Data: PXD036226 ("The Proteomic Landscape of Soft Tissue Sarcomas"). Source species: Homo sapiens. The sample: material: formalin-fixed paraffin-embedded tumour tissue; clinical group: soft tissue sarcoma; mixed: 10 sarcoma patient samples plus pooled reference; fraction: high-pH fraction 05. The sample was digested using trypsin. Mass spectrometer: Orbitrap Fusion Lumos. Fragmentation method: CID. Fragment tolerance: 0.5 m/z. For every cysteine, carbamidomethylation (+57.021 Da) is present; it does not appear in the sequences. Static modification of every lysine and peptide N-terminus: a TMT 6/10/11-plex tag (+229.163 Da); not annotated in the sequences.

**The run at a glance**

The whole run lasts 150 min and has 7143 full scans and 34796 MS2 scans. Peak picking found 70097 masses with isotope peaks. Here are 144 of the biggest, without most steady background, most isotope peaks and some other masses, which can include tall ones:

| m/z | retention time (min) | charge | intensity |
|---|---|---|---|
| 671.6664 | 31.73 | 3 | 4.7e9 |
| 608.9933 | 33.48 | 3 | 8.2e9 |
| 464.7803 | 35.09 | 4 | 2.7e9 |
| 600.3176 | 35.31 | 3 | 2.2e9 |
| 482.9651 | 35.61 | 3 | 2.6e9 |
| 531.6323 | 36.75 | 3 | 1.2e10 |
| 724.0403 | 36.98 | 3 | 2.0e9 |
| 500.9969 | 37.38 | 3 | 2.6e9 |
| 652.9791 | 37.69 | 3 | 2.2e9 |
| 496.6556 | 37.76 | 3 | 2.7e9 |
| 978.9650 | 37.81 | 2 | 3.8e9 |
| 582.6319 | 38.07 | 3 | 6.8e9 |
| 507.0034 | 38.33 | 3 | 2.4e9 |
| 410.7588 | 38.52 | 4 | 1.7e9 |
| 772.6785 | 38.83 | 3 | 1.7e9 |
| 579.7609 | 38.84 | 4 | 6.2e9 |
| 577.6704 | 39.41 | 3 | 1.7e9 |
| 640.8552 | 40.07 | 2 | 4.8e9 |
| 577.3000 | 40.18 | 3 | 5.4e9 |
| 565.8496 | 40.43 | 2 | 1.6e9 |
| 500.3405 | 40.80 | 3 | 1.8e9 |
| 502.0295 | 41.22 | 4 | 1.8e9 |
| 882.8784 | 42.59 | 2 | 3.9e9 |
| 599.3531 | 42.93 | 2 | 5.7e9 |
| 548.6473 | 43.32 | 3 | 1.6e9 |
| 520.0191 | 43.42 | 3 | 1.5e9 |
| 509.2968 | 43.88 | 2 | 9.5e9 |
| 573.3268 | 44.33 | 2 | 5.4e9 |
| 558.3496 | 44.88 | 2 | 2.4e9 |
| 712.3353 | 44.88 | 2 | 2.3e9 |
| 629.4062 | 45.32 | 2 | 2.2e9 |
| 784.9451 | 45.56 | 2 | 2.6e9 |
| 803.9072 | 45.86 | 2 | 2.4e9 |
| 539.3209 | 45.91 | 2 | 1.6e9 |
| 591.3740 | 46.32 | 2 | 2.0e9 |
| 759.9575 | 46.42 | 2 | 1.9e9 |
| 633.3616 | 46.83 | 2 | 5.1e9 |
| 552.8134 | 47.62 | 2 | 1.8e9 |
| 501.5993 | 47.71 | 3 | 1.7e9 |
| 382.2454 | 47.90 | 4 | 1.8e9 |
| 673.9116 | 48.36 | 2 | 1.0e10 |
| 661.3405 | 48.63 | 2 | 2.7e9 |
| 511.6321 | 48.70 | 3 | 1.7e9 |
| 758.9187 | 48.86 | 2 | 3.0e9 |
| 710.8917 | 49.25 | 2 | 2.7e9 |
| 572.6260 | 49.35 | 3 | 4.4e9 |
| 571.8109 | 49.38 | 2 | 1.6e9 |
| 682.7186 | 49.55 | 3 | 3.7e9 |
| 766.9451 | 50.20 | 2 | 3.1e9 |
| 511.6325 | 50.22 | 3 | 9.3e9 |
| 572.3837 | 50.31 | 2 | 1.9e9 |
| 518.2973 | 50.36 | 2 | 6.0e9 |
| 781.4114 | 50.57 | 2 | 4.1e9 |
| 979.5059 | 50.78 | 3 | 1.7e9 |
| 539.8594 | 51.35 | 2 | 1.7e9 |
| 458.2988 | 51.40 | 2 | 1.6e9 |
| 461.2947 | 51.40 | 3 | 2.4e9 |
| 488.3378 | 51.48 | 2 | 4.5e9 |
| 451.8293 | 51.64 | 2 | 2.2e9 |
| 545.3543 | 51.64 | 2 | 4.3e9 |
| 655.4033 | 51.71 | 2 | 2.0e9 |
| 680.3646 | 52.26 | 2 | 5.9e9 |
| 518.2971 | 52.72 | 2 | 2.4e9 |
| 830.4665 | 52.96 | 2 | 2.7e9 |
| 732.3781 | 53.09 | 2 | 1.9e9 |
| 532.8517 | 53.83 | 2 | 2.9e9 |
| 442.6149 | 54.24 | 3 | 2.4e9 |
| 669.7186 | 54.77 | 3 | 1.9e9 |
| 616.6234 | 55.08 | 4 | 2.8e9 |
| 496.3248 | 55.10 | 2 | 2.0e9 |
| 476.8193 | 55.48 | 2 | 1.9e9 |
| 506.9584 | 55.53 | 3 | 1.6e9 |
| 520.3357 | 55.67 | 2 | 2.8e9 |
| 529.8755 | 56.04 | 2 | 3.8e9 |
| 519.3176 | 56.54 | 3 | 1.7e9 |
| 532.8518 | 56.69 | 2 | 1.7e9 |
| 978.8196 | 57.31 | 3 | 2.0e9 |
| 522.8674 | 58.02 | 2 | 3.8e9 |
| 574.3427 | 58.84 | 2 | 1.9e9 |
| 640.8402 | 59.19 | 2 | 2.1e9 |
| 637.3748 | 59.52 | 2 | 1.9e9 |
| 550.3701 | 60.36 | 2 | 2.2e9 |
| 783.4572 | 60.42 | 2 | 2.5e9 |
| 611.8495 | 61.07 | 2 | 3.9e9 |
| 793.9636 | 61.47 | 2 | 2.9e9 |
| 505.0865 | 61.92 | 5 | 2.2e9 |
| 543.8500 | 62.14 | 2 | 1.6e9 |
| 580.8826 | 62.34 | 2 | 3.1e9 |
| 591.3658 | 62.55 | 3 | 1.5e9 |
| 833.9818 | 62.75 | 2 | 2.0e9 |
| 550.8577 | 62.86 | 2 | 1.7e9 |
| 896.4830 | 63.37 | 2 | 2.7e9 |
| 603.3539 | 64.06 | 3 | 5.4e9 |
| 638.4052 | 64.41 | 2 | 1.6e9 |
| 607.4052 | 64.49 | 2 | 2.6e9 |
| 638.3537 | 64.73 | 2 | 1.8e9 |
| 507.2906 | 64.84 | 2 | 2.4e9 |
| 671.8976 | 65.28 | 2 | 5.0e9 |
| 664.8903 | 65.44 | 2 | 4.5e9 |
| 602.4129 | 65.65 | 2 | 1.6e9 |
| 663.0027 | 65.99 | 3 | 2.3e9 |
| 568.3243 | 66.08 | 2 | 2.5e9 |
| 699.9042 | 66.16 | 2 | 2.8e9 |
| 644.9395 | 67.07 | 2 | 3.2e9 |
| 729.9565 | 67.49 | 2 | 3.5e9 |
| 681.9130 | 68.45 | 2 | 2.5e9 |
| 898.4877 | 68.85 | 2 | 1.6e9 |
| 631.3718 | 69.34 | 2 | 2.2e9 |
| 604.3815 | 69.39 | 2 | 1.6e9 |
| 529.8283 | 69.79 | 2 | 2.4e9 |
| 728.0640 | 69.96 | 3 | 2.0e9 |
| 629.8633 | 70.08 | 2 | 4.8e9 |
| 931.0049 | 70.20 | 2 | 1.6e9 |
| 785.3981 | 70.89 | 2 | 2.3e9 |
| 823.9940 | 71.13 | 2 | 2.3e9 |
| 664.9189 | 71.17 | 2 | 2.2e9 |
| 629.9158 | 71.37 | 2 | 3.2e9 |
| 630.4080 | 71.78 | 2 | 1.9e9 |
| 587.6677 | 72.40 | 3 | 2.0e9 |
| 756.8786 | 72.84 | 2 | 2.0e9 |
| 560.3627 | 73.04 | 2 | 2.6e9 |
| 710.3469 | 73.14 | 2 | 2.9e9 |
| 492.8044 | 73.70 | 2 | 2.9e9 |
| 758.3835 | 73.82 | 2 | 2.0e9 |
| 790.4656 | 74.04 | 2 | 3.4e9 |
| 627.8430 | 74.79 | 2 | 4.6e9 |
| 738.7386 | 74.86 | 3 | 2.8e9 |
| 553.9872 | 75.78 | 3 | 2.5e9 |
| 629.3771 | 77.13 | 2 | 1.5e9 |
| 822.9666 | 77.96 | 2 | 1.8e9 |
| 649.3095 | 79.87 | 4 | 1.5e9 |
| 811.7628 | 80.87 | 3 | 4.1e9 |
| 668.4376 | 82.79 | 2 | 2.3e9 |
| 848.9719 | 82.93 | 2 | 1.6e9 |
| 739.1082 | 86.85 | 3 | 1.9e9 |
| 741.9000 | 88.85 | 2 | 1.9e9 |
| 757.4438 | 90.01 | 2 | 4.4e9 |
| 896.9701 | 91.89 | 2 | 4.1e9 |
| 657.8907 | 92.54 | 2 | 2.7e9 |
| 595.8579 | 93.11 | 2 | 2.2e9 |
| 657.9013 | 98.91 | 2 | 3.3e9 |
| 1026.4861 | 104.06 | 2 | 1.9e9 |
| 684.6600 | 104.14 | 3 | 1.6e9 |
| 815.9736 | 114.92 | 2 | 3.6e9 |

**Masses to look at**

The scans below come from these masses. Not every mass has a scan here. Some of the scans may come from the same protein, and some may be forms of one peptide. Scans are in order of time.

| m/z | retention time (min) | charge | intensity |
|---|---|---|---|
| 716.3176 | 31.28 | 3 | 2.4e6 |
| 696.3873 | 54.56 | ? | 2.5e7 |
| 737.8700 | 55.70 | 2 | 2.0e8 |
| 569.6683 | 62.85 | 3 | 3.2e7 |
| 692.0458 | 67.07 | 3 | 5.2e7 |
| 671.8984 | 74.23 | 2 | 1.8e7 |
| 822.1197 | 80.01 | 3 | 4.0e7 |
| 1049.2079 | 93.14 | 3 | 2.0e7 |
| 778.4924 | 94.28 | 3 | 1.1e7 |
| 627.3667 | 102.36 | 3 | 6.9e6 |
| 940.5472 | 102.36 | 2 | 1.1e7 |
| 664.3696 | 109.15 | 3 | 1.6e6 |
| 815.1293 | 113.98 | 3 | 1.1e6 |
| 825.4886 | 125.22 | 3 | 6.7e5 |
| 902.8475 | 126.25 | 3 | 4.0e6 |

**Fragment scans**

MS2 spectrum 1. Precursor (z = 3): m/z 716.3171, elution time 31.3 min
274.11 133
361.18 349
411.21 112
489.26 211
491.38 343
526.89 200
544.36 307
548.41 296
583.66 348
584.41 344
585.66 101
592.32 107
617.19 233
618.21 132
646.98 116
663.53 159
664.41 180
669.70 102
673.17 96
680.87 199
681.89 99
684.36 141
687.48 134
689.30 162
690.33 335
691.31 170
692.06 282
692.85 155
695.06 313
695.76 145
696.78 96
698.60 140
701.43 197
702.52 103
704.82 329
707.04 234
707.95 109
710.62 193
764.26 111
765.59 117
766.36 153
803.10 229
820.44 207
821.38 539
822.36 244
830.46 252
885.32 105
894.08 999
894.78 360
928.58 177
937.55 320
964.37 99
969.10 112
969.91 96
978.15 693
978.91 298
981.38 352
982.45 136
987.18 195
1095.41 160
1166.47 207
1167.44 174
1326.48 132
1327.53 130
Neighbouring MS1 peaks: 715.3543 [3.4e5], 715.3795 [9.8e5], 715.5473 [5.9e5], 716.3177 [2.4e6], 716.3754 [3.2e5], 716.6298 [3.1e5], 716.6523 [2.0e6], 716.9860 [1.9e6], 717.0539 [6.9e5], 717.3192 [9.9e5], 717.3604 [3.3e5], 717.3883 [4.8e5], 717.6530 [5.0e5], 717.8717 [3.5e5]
ID: NTVM(+15.99)ECDACGM(+15.99)QQSVR - confident
Protein: Cartilage oligomeric matrix protein (COMP, P49747)
Identified fragments:
274.11  y2
361.18  y3
489.26  y4
491.38  y8²⁺
526.89  y9²⁺
544.36  b3
583.66  b8²⁺
584.41  y10²⁺
617.19  y5
664.41  y11²⁺
710.62  precursor-H2O³⁺
764.26  y6
820.44  b5
821.38  y7
822.36  y7 iso1
894.08  b13²⁺
928.58  b14-H2O²⁺
937.55  b14²⁺
964.37  y8-NH3
978.15  b15-H2O²⁺
981.38  y8
982.45  y8 iso1
987.18  b15²⁺
1095.41  b7
1166.47  b8
1326.48  b9

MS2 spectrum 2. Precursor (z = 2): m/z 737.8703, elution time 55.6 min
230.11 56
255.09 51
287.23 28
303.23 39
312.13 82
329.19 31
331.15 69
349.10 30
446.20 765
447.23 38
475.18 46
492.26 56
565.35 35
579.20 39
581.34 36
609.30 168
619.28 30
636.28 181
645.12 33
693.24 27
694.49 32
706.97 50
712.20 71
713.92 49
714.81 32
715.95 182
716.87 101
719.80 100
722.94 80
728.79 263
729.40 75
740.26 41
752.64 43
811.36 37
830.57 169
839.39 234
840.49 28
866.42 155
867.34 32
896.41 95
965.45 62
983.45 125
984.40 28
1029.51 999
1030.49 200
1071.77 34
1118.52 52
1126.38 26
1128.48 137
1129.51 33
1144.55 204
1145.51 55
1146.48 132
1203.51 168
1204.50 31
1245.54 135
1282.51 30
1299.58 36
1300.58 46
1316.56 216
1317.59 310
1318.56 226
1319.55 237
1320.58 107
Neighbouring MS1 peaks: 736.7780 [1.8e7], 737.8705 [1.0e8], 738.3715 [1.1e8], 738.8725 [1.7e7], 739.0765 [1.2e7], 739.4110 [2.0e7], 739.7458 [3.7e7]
ID: TDYMVGSYGPR - confident
Protein: Rho GDP-dissociation inhibitor 1 (ARHGDIA, P52565)
Identified fragments:
255.09  y2-NH3
303.23  a1
312.13  y3-NH3
329.19  y3
331.15  b1
446.20  b2
447.23  b2 iso1
475.18  y4-NH3
492.26  y4
579.20  y5
581.34  a3
609.30  b3
619.28  y6-NH3
636.28  y6
728.79  precursor-H2O²⁺
740.26  b4
811.36  a5
839.39  b5
840.49  b5 iso1
866.42  y8
867.34  y8 iso1
896.41  b6
965.45  b7-H2O
983.45  b7
984.40  b7 iso1
1029.51  y9
1030.49  y9 iso1
1118.52  a8
1126.38  y10-H2O
1128.48  b8-H2O
1144.55  y10
1145.51  y10 iso1
1146.48  b8
1203.51  b9
1204.50  b9 iso1
1282.51  b10-H2O
1300.58  b10

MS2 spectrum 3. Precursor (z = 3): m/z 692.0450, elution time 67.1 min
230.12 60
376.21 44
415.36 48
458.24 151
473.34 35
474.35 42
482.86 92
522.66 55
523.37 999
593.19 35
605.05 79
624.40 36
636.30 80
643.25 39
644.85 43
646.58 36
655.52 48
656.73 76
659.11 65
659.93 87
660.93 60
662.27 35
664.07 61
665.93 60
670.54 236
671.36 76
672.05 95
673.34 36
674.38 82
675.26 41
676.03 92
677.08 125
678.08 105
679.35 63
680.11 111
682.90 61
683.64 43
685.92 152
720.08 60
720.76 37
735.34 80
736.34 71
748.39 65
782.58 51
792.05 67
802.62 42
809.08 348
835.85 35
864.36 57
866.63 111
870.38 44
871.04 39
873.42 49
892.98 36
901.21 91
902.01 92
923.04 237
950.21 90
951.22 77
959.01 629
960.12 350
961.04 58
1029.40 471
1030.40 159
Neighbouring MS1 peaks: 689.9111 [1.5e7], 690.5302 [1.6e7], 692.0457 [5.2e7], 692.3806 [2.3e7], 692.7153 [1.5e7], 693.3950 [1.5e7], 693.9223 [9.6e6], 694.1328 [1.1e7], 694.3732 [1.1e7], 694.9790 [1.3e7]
ID: no confident match

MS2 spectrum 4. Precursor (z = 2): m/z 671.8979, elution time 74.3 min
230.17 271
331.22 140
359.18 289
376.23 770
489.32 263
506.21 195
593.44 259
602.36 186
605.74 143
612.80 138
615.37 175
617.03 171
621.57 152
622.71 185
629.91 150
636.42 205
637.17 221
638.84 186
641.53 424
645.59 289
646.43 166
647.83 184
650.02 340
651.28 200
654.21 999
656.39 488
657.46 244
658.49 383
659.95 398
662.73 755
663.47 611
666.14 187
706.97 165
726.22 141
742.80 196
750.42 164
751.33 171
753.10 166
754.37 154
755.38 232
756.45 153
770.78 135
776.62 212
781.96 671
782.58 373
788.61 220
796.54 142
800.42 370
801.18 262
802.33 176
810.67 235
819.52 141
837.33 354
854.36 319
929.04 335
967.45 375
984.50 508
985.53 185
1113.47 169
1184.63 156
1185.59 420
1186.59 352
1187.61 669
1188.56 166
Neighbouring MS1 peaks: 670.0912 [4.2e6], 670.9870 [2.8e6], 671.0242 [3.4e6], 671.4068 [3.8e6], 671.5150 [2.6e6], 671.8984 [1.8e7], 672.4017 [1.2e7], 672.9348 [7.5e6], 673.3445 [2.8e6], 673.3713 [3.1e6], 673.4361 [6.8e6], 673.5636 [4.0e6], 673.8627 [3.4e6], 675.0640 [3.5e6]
ID: EFSNFLK - confident
Protein: Rho GTPase-activating protein 10 (ARHGAP10, A1A4S6)
Identified fragments:
331.22  a1
359.18  b1
376.23  y1
489.32  y2
506.21  b2
636.42  y3
662.73  precursor-H2O²⁺
750.42  y4
837.33  y5
854.36  b5
967.45  b6
984.50  y6
985.53  y6 iso1

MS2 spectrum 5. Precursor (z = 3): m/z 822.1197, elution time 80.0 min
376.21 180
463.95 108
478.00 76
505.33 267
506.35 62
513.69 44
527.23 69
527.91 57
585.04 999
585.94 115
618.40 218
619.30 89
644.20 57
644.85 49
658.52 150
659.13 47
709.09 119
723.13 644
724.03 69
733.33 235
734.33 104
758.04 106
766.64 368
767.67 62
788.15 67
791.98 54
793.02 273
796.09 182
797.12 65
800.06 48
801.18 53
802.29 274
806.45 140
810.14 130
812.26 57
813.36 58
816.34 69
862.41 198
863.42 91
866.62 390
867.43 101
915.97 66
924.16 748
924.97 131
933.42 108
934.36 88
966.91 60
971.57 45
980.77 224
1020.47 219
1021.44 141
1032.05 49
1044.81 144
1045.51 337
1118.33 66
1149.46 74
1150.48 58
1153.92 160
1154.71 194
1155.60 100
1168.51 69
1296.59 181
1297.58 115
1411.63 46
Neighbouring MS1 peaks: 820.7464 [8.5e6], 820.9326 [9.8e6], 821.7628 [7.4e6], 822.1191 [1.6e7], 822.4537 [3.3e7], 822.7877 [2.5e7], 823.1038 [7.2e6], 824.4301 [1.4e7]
ID: KFGYVDFESAEDLEK - confident
Protein: Nucleolin (NCL, P19338)
Identified fragments:
376.21  y1
505.33  y2
506.35  y2 iso1
527.23  b5²⁺
585.04  b6²⁺
618.40  y3
619.30  y3 iso1
658.52  b7²⁺
723.13  b8²⁺
733.33  y4
734.33  y4 iso1
766.64  b9²⁺
793.02  b10-H2O²⁺
802.29  b10²⁺
862.41  y5
863.42  y5 iso1
866.62  b11²⁺
924.16  b12²⁺
933.42  y6
971.57  b13-H2O²⁺
980.77  b13²⁺
1020.47  y7
1021.44  y7 iso1
1045.51  b14²⁺
1149.46  y8
1150.48  y8 iso1
1168.51  b6
1296.59  y9
1297.58  y9 iso1
1411.63  y10

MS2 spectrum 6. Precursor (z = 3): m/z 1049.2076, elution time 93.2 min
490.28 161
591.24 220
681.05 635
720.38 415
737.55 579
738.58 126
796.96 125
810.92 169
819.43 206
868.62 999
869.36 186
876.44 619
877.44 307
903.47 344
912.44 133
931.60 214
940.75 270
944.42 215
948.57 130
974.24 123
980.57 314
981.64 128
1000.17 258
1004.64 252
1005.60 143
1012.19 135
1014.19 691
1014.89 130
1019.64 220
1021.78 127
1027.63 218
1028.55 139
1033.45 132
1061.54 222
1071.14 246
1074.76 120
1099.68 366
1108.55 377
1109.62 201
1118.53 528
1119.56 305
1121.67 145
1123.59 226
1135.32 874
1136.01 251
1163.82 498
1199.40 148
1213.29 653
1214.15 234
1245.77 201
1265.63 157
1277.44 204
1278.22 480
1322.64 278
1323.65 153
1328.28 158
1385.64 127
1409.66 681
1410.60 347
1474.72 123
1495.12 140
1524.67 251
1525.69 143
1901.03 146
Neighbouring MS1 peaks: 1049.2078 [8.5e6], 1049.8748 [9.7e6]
ID: MGLQPLEFSDCYLDSPWFRERIR isolated at M+1 - doubtful
Protein: Rho GTPase-activating protein 10 (ARHGAP10, A1A4S6), if the peptide is right
Identified fragments:
819.43  y12²⁺
869.36  b6
876.44  y6
877.44  y6 iso1
980.57  b7-H2O
981.64  b7-H2O iso1
1135.32  b17²⁺
1474.72  y11

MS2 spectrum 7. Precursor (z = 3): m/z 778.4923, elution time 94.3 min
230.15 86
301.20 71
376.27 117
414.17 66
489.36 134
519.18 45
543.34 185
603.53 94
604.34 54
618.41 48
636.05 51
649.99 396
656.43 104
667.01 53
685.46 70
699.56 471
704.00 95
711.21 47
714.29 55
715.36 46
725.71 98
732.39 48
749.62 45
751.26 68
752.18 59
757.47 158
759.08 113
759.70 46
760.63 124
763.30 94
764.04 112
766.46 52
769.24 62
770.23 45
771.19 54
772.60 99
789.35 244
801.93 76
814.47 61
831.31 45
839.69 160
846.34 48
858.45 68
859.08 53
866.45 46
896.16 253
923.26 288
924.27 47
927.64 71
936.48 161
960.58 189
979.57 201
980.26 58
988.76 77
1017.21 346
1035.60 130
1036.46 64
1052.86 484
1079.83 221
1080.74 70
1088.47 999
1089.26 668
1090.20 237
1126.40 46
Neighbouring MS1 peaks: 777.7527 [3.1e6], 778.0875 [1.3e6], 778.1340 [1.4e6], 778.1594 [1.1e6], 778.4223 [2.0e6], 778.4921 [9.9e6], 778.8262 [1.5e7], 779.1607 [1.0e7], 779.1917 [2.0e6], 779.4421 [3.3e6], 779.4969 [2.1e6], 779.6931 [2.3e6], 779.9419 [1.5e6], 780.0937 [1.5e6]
ID: not identified

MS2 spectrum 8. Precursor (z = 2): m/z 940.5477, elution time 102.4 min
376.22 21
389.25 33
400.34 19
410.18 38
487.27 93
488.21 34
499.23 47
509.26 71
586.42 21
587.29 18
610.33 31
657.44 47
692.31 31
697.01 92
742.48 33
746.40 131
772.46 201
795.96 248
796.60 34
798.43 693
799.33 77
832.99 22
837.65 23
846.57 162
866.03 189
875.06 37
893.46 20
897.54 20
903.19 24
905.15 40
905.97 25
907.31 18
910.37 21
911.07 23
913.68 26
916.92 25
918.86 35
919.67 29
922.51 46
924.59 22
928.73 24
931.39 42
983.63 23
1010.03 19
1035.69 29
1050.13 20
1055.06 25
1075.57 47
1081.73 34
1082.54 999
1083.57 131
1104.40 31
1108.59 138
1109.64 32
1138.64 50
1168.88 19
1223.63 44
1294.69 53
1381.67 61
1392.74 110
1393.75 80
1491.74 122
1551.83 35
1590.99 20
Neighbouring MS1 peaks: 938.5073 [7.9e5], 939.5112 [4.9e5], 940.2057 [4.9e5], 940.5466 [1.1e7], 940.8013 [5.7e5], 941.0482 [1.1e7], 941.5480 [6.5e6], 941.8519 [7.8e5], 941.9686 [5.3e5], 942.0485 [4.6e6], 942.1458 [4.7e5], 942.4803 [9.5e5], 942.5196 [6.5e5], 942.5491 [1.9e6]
ID: VAVSADPNVPNVVVTGL - confident
Protein: Rho GDP-dissociation inhibitor 1 (ARHGDIA, P52565)
Identified fragments:
389.25  y4
499.23  b3
586.42  b4
587.29  y6
657.44  b5
772.46  b6
798.43  y8
799.33  y8 iso1
897.54  y9
983.63  b8
1082.54  b9
1083.57  b9 iso1
1108.59  y11
1109.64  y11 iso1
1223.63  y12
1294.69  y13
1381.67  y14
1392.74  b12
1393.75  b12 iso1
1491.74  b13
1551.83  y16
1590.99  b14

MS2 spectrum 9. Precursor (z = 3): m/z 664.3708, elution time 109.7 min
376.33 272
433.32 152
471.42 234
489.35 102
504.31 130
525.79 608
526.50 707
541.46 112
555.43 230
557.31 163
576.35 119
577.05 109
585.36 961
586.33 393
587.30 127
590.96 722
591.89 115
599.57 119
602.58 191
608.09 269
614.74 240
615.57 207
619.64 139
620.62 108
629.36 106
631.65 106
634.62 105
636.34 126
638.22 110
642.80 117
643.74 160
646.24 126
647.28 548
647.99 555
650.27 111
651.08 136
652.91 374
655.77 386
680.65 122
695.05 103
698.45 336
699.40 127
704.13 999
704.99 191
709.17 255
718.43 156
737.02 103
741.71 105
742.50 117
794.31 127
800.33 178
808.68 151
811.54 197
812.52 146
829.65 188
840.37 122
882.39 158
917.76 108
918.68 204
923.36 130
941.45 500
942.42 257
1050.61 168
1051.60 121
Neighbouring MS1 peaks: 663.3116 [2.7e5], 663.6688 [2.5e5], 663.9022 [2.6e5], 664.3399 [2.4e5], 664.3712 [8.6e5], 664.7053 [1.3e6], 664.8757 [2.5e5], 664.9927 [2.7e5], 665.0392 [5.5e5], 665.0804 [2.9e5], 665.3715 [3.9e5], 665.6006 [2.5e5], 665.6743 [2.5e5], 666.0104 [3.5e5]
ID: DPDPWTPAALIPEALR - fairly confident
Protein: Prolyl 3-hydroxylase 3 (P3H3, Q8IVL6)
Identified fragments:
525.79  y10²⁺
555.43  b8²⁺
557.31  b3
576.35  y11²⁺
585.36  y5
586.33  y5 iso1
590.96  b9²⁺
636.34  b4-H2O
647.28  b10²⁺
698.45  y6
699.40  y6 iso1
704.13  b11²⁺
811.54  y7
840.37  b5
941.45  b6
942.42  b6 iso1
1050.61  y10
1051.60  y10 iso1

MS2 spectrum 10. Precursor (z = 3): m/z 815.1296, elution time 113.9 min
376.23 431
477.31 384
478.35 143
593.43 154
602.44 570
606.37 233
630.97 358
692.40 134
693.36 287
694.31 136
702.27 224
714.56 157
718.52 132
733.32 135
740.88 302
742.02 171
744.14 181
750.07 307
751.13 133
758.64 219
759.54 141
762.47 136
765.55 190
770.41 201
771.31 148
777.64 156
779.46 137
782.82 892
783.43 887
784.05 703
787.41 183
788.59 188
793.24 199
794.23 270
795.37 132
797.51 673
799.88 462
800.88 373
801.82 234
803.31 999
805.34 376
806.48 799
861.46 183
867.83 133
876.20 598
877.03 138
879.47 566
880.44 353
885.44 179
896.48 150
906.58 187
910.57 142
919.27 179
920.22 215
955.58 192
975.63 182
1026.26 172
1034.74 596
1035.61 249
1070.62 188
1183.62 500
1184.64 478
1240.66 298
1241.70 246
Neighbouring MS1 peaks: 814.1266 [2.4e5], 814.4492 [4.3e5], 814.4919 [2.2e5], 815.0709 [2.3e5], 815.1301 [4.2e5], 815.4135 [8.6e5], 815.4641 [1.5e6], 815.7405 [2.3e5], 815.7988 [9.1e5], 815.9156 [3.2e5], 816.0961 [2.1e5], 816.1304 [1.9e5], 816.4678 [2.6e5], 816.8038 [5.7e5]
ID: IIEELQDLGPQVWSETK - confident
Protein: Protein OS-9 (OS9, Q13438)
Identified fragments:
376.23  y1
477.31  y2
478.35  y2 iso1
593.43  y8-H2O²⁺
602.44  y8²⁺
606.37  y3
630.97  y9²⁺
693.36  y4
694.31  y4 iso1
733.32  b11²⁺
782.82  b12²⁺
861.46  y5-H2O
876.20  b13²⁺
879.47  y5
880.44  y5 iso1
910.57  b14-H2O²⁺
955.58  b6
1034.74  b16²⁺
1070.62  b7
1183.62  b8
1240.66  b9
1241.70  b9 iso1

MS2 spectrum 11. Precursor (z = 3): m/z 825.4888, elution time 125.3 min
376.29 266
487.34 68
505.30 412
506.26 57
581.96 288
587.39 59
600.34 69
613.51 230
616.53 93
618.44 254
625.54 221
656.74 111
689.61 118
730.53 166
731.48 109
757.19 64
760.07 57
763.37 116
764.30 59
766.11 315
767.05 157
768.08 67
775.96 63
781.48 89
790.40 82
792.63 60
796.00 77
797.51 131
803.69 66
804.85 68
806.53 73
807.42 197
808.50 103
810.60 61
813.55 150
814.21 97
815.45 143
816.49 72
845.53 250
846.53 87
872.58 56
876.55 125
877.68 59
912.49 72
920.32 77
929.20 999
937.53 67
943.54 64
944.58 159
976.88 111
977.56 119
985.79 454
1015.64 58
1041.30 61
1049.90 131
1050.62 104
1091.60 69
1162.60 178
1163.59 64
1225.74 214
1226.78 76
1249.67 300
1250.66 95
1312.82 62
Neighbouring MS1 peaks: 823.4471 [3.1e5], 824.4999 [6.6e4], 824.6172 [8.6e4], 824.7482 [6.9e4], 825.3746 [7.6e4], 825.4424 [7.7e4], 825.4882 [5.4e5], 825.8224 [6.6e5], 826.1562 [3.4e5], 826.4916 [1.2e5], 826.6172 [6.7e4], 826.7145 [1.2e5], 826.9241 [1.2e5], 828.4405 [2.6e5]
ID: DFASILTNASPLAVNLLEK - confident
Protein: Mitogen-activated protein kinase 12 (MAPK12, P53778)
Identified fragments:
376.29  y1
487.34  y2-H2O
505.30  y2
506.26  y2 iso1
581.96  b9²⁺
600.34  y3-H2O
613.51  y9²⁺
616.53  b10-H2O²⁺
618.44  y3
625.54  b10²⁺
656.74  y10²⁺
730.53  b12²⁺
731.48  y4
763.37  b5
764.30  b5 iso1
766.11  b13²⁺
806.53  b14-H2O²⁺
815.45  b14²⁺
845.53  y5
846.53  y5 iso1
872.58  b15²⁺
876.55  b6
877.68  b6 iso1
929.20  b16²⁺
944.58  y6
977.56  b7
985.79  b17²⁺
1015.64  y7
1091.60  b8
1162.60  b9
1163.59  b9 iso1
1225.74  y9
1226.78  y9 iso1
1249.67  b10
1250.66  b10 iso1
1312.82  y10

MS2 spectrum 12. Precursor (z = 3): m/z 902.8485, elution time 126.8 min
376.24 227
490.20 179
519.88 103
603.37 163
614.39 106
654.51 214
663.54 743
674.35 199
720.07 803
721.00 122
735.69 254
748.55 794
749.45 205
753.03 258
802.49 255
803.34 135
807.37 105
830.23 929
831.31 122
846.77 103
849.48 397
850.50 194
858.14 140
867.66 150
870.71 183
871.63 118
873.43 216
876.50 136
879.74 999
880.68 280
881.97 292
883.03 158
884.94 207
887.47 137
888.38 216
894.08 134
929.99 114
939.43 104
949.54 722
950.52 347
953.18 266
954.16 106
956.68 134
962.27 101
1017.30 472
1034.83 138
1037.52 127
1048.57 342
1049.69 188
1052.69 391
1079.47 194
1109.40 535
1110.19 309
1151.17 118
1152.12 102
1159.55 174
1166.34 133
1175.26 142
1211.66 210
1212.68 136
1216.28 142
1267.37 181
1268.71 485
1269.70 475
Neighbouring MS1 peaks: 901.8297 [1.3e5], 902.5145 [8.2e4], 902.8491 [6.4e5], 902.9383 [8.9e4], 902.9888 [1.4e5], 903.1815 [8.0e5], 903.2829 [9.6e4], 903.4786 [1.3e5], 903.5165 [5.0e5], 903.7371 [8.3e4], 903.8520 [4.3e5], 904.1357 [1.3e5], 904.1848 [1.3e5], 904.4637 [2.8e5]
ID: LRDPEVVASELGYVFQAITLTR - confident
Protein: Uroporphyrinogen decarboxylase (UROD, P06132)
Identified fragments:
490.20  y4
519.88  b7²⁺
603.37  y5
614.39  b3
663.54  b10²⁺
674.35  y6
720.07  b11²⁺
748.55  b12²⁺
802.49  y7
803.34  y7 iso1
830.23  b13²⁺
879.74  b14²⁺
884.94  y16²⁺
949.54  y8
950.52  y8 iso1
953.18  b15²⁺
1017.30  b16²⁺
1048.57  y9
1049.69  y9 iso1
1052.69  b17²⁺
1109.40  b18²⁺
1159.55  b19²⁺
1211.66  y10
1212.68  y10 iso1
1216.28  b20²⁺
1268.71  y11
1269.70  y11 iso1

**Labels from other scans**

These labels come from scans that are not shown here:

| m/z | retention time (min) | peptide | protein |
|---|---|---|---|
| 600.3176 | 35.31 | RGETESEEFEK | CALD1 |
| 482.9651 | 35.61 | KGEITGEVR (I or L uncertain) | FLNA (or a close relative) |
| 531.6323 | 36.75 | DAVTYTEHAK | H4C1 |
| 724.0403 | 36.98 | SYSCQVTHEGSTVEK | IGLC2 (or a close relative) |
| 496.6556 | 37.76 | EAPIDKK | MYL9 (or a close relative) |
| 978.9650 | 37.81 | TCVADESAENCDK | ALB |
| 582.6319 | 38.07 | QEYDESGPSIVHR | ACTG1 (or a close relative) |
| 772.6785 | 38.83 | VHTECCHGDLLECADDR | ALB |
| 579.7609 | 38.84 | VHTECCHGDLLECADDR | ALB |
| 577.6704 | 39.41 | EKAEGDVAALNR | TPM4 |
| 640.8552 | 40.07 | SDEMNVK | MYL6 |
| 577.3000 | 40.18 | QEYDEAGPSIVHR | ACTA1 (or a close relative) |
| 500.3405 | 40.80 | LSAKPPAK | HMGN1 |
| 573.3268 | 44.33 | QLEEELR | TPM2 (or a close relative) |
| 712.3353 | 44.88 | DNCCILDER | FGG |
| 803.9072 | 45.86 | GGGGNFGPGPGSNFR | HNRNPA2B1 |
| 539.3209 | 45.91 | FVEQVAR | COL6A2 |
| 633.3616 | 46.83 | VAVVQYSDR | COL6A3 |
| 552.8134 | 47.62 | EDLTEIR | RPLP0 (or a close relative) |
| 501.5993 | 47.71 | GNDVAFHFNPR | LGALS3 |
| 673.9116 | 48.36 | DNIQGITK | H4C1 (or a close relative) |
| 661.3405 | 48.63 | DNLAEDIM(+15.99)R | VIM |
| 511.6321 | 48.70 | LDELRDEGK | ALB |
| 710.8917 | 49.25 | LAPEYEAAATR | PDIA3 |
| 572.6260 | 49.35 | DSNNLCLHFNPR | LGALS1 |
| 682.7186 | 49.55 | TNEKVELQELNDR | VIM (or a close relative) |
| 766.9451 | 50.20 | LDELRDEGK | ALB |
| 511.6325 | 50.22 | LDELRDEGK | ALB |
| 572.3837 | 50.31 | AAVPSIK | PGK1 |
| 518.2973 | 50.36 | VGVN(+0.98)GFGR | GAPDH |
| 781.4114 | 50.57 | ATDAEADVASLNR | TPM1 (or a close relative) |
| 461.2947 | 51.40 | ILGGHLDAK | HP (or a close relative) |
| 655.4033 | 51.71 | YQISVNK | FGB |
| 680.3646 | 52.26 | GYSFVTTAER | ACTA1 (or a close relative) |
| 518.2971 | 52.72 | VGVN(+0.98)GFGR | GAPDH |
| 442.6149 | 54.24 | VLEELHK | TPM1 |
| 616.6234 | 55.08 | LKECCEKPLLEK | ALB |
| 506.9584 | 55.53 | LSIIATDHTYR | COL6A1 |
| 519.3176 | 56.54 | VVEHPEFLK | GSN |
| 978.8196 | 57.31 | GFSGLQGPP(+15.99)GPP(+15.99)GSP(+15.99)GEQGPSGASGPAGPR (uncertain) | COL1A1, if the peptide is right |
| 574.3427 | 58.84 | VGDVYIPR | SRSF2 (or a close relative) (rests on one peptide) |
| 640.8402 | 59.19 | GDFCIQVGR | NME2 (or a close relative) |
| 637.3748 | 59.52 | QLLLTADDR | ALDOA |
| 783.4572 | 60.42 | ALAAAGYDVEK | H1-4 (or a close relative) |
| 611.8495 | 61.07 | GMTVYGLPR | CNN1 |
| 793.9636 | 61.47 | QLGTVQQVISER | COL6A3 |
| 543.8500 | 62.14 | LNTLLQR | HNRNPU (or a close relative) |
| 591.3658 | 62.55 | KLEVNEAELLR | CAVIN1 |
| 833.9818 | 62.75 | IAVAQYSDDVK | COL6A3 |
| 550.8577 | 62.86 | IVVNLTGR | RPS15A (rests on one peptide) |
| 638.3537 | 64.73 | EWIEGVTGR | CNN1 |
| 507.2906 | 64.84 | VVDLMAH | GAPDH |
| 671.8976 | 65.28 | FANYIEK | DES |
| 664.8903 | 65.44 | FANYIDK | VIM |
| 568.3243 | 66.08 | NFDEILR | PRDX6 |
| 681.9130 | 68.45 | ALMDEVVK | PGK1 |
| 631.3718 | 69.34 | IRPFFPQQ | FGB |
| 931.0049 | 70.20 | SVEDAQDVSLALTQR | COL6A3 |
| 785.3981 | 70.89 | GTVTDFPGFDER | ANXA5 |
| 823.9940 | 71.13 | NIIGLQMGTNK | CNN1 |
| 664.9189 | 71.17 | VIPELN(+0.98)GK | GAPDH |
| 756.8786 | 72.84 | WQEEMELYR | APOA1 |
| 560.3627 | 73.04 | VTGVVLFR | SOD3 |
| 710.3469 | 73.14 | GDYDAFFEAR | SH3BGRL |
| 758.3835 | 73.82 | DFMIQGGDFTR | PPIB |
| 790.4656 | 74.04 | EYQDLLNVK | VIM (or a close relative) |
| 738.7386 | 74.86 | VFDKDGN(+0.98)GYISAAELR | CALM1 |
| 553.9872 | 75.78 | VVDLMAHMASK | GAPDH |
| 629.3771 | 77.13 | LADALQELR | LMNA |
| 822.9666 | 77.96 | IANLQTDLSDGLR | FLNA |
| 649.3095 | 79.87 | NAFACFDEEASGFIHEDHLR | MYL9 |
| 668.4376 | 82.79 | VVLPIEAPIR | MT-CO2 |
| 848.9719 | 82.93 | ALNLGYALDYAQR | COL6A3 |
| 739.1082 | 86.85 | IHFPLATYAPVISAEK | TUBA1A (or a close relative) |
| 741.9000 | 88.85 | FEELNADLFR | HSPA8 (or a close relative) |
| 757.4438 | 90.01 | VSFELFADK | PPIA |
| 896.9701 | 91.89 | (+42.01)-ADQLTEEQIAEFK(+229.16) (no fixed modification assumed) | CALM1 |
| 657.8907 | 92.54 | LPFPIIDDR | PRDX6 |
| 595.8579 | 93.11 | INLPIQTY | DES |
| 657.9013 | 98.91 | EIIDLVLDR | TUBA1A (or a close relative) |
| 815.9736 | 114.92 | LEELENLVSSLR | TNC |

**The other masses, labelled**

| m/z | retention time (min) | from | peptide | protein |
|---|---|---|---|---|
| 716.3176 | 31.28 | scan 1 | NTVM(+15.99)ECDACGM(+15.99)QQSVR | COMP |
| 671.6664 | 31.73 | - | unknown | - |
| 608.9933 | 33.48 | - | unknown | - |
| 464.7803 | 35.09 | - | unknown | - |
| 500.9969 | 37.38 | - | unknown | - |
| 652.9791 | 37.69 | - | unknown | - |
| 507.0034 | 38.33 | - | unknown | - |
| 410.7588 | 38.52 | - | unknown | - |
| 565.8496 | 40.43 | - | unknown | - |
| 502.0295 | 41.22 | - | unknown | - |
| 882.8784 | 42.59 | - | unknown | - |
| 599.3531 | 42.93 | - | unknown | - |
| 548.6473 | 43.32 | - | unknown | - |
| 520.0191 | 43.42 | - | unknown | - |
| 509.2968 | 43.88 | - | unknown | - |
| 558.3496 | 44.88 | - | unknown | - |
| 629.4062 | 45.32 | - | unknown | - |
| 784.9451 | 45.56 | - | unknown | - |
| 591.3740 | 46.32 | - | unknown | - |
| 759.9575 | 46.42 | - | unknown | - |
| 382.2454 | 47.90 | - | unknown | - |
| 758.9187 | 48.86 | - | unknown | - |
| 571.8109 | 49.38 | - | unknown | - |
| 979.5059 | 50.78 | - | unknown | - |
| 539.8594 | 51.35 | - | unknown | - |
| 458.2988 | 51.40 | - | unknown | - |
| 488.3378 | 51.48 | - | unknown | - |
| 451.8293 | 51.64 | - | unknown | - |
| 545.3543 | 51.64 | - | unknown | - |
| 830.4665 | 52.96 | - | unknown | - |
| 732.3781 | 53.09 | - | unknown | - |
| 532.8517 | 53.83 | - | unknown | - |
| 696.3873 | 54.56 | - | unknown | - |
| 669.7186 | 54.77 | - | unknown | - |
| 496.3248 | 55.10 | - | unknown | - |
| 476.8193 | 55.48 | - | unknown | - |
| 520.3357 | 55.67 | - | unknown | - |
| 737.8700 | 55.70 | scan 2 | TDYMVGSYGPR | ARHGDIA |
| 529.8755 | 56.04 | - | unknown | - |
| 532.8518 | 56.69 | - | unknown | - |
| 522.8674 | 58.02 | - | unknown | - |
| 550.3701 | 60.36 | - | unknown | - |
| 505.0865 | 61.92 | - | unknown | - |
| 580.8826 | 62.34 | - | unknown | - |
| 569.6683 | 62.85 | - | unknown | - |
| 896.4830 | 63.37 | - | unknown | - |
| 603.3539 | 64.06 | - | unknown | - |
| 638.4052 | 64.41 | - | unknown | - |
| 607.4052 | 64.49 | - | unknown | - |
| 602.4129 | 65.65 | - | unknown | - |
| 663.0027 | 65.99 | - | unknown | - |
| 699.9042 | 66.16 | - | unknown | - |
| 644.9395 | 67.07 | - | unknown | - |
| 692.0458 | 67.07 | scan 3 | unknown | - |
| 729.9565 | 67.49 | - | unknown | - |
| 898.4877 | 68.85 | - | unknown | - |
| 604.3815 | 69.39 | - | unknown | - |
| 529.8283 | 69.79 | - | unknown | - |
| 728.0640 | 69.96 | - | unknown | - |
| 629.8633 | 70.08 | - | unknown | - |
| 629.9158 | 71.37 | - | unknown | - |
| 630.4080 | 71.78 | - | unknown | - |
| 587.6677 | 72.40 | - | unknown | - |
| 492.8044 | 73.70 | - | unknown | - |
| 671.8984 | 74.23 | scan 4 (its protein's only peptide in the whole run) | EFSNFLK | ARHGAP10 (rests on one peptide) |
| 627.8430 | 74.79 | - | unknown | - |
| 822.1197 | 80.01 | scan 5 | KFGYVDFESAEDLEK | NCL |
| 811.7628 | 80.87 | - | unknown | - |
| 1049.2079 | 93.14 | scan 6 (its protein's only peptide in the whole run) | MGLQPLEFSDCYLDSPWFRERIR isolated at M+1 (only a guess) | ARHGAP10, if the peptide is right (rests on one peptide) |
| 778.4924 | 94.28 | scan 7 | unknown | - |
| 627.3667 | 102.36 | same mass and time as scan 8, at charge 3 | VAVSADPNVPNVVVTGL | ARHGDIA |
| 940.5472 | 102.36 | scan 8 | VAVSADPNVPNVVVTGL | ARHGDIA |
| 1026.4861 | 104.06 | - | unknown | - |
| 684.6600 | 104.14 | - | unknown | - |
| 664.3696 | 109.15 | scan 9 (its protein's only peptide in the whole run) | DPDPWTPAALIPEALR | P3H3 (rests on one peptide) |
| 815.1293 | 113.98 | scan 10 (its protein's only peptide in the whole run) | IIEELQDLGPQVWSETK | OS9 (rests on one peptide) |
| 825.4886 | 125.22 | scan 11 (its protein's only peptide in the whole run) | DFASILTNASPLAVNLLEK | MAPK12 (rests on one peptide) |
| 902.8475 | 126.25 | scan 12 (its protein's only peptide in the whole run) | LRDPEVVASELGYVFQAITLTR | UROD (rests on one peptide) |

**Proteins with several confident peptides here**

- Scans 2 and 8: 2 peptides of Rho GDP-dissociation inhibitor 1 (ARHGDIA, P52565). These scans cover residues 59-75 and 142-152 of its 204 residues.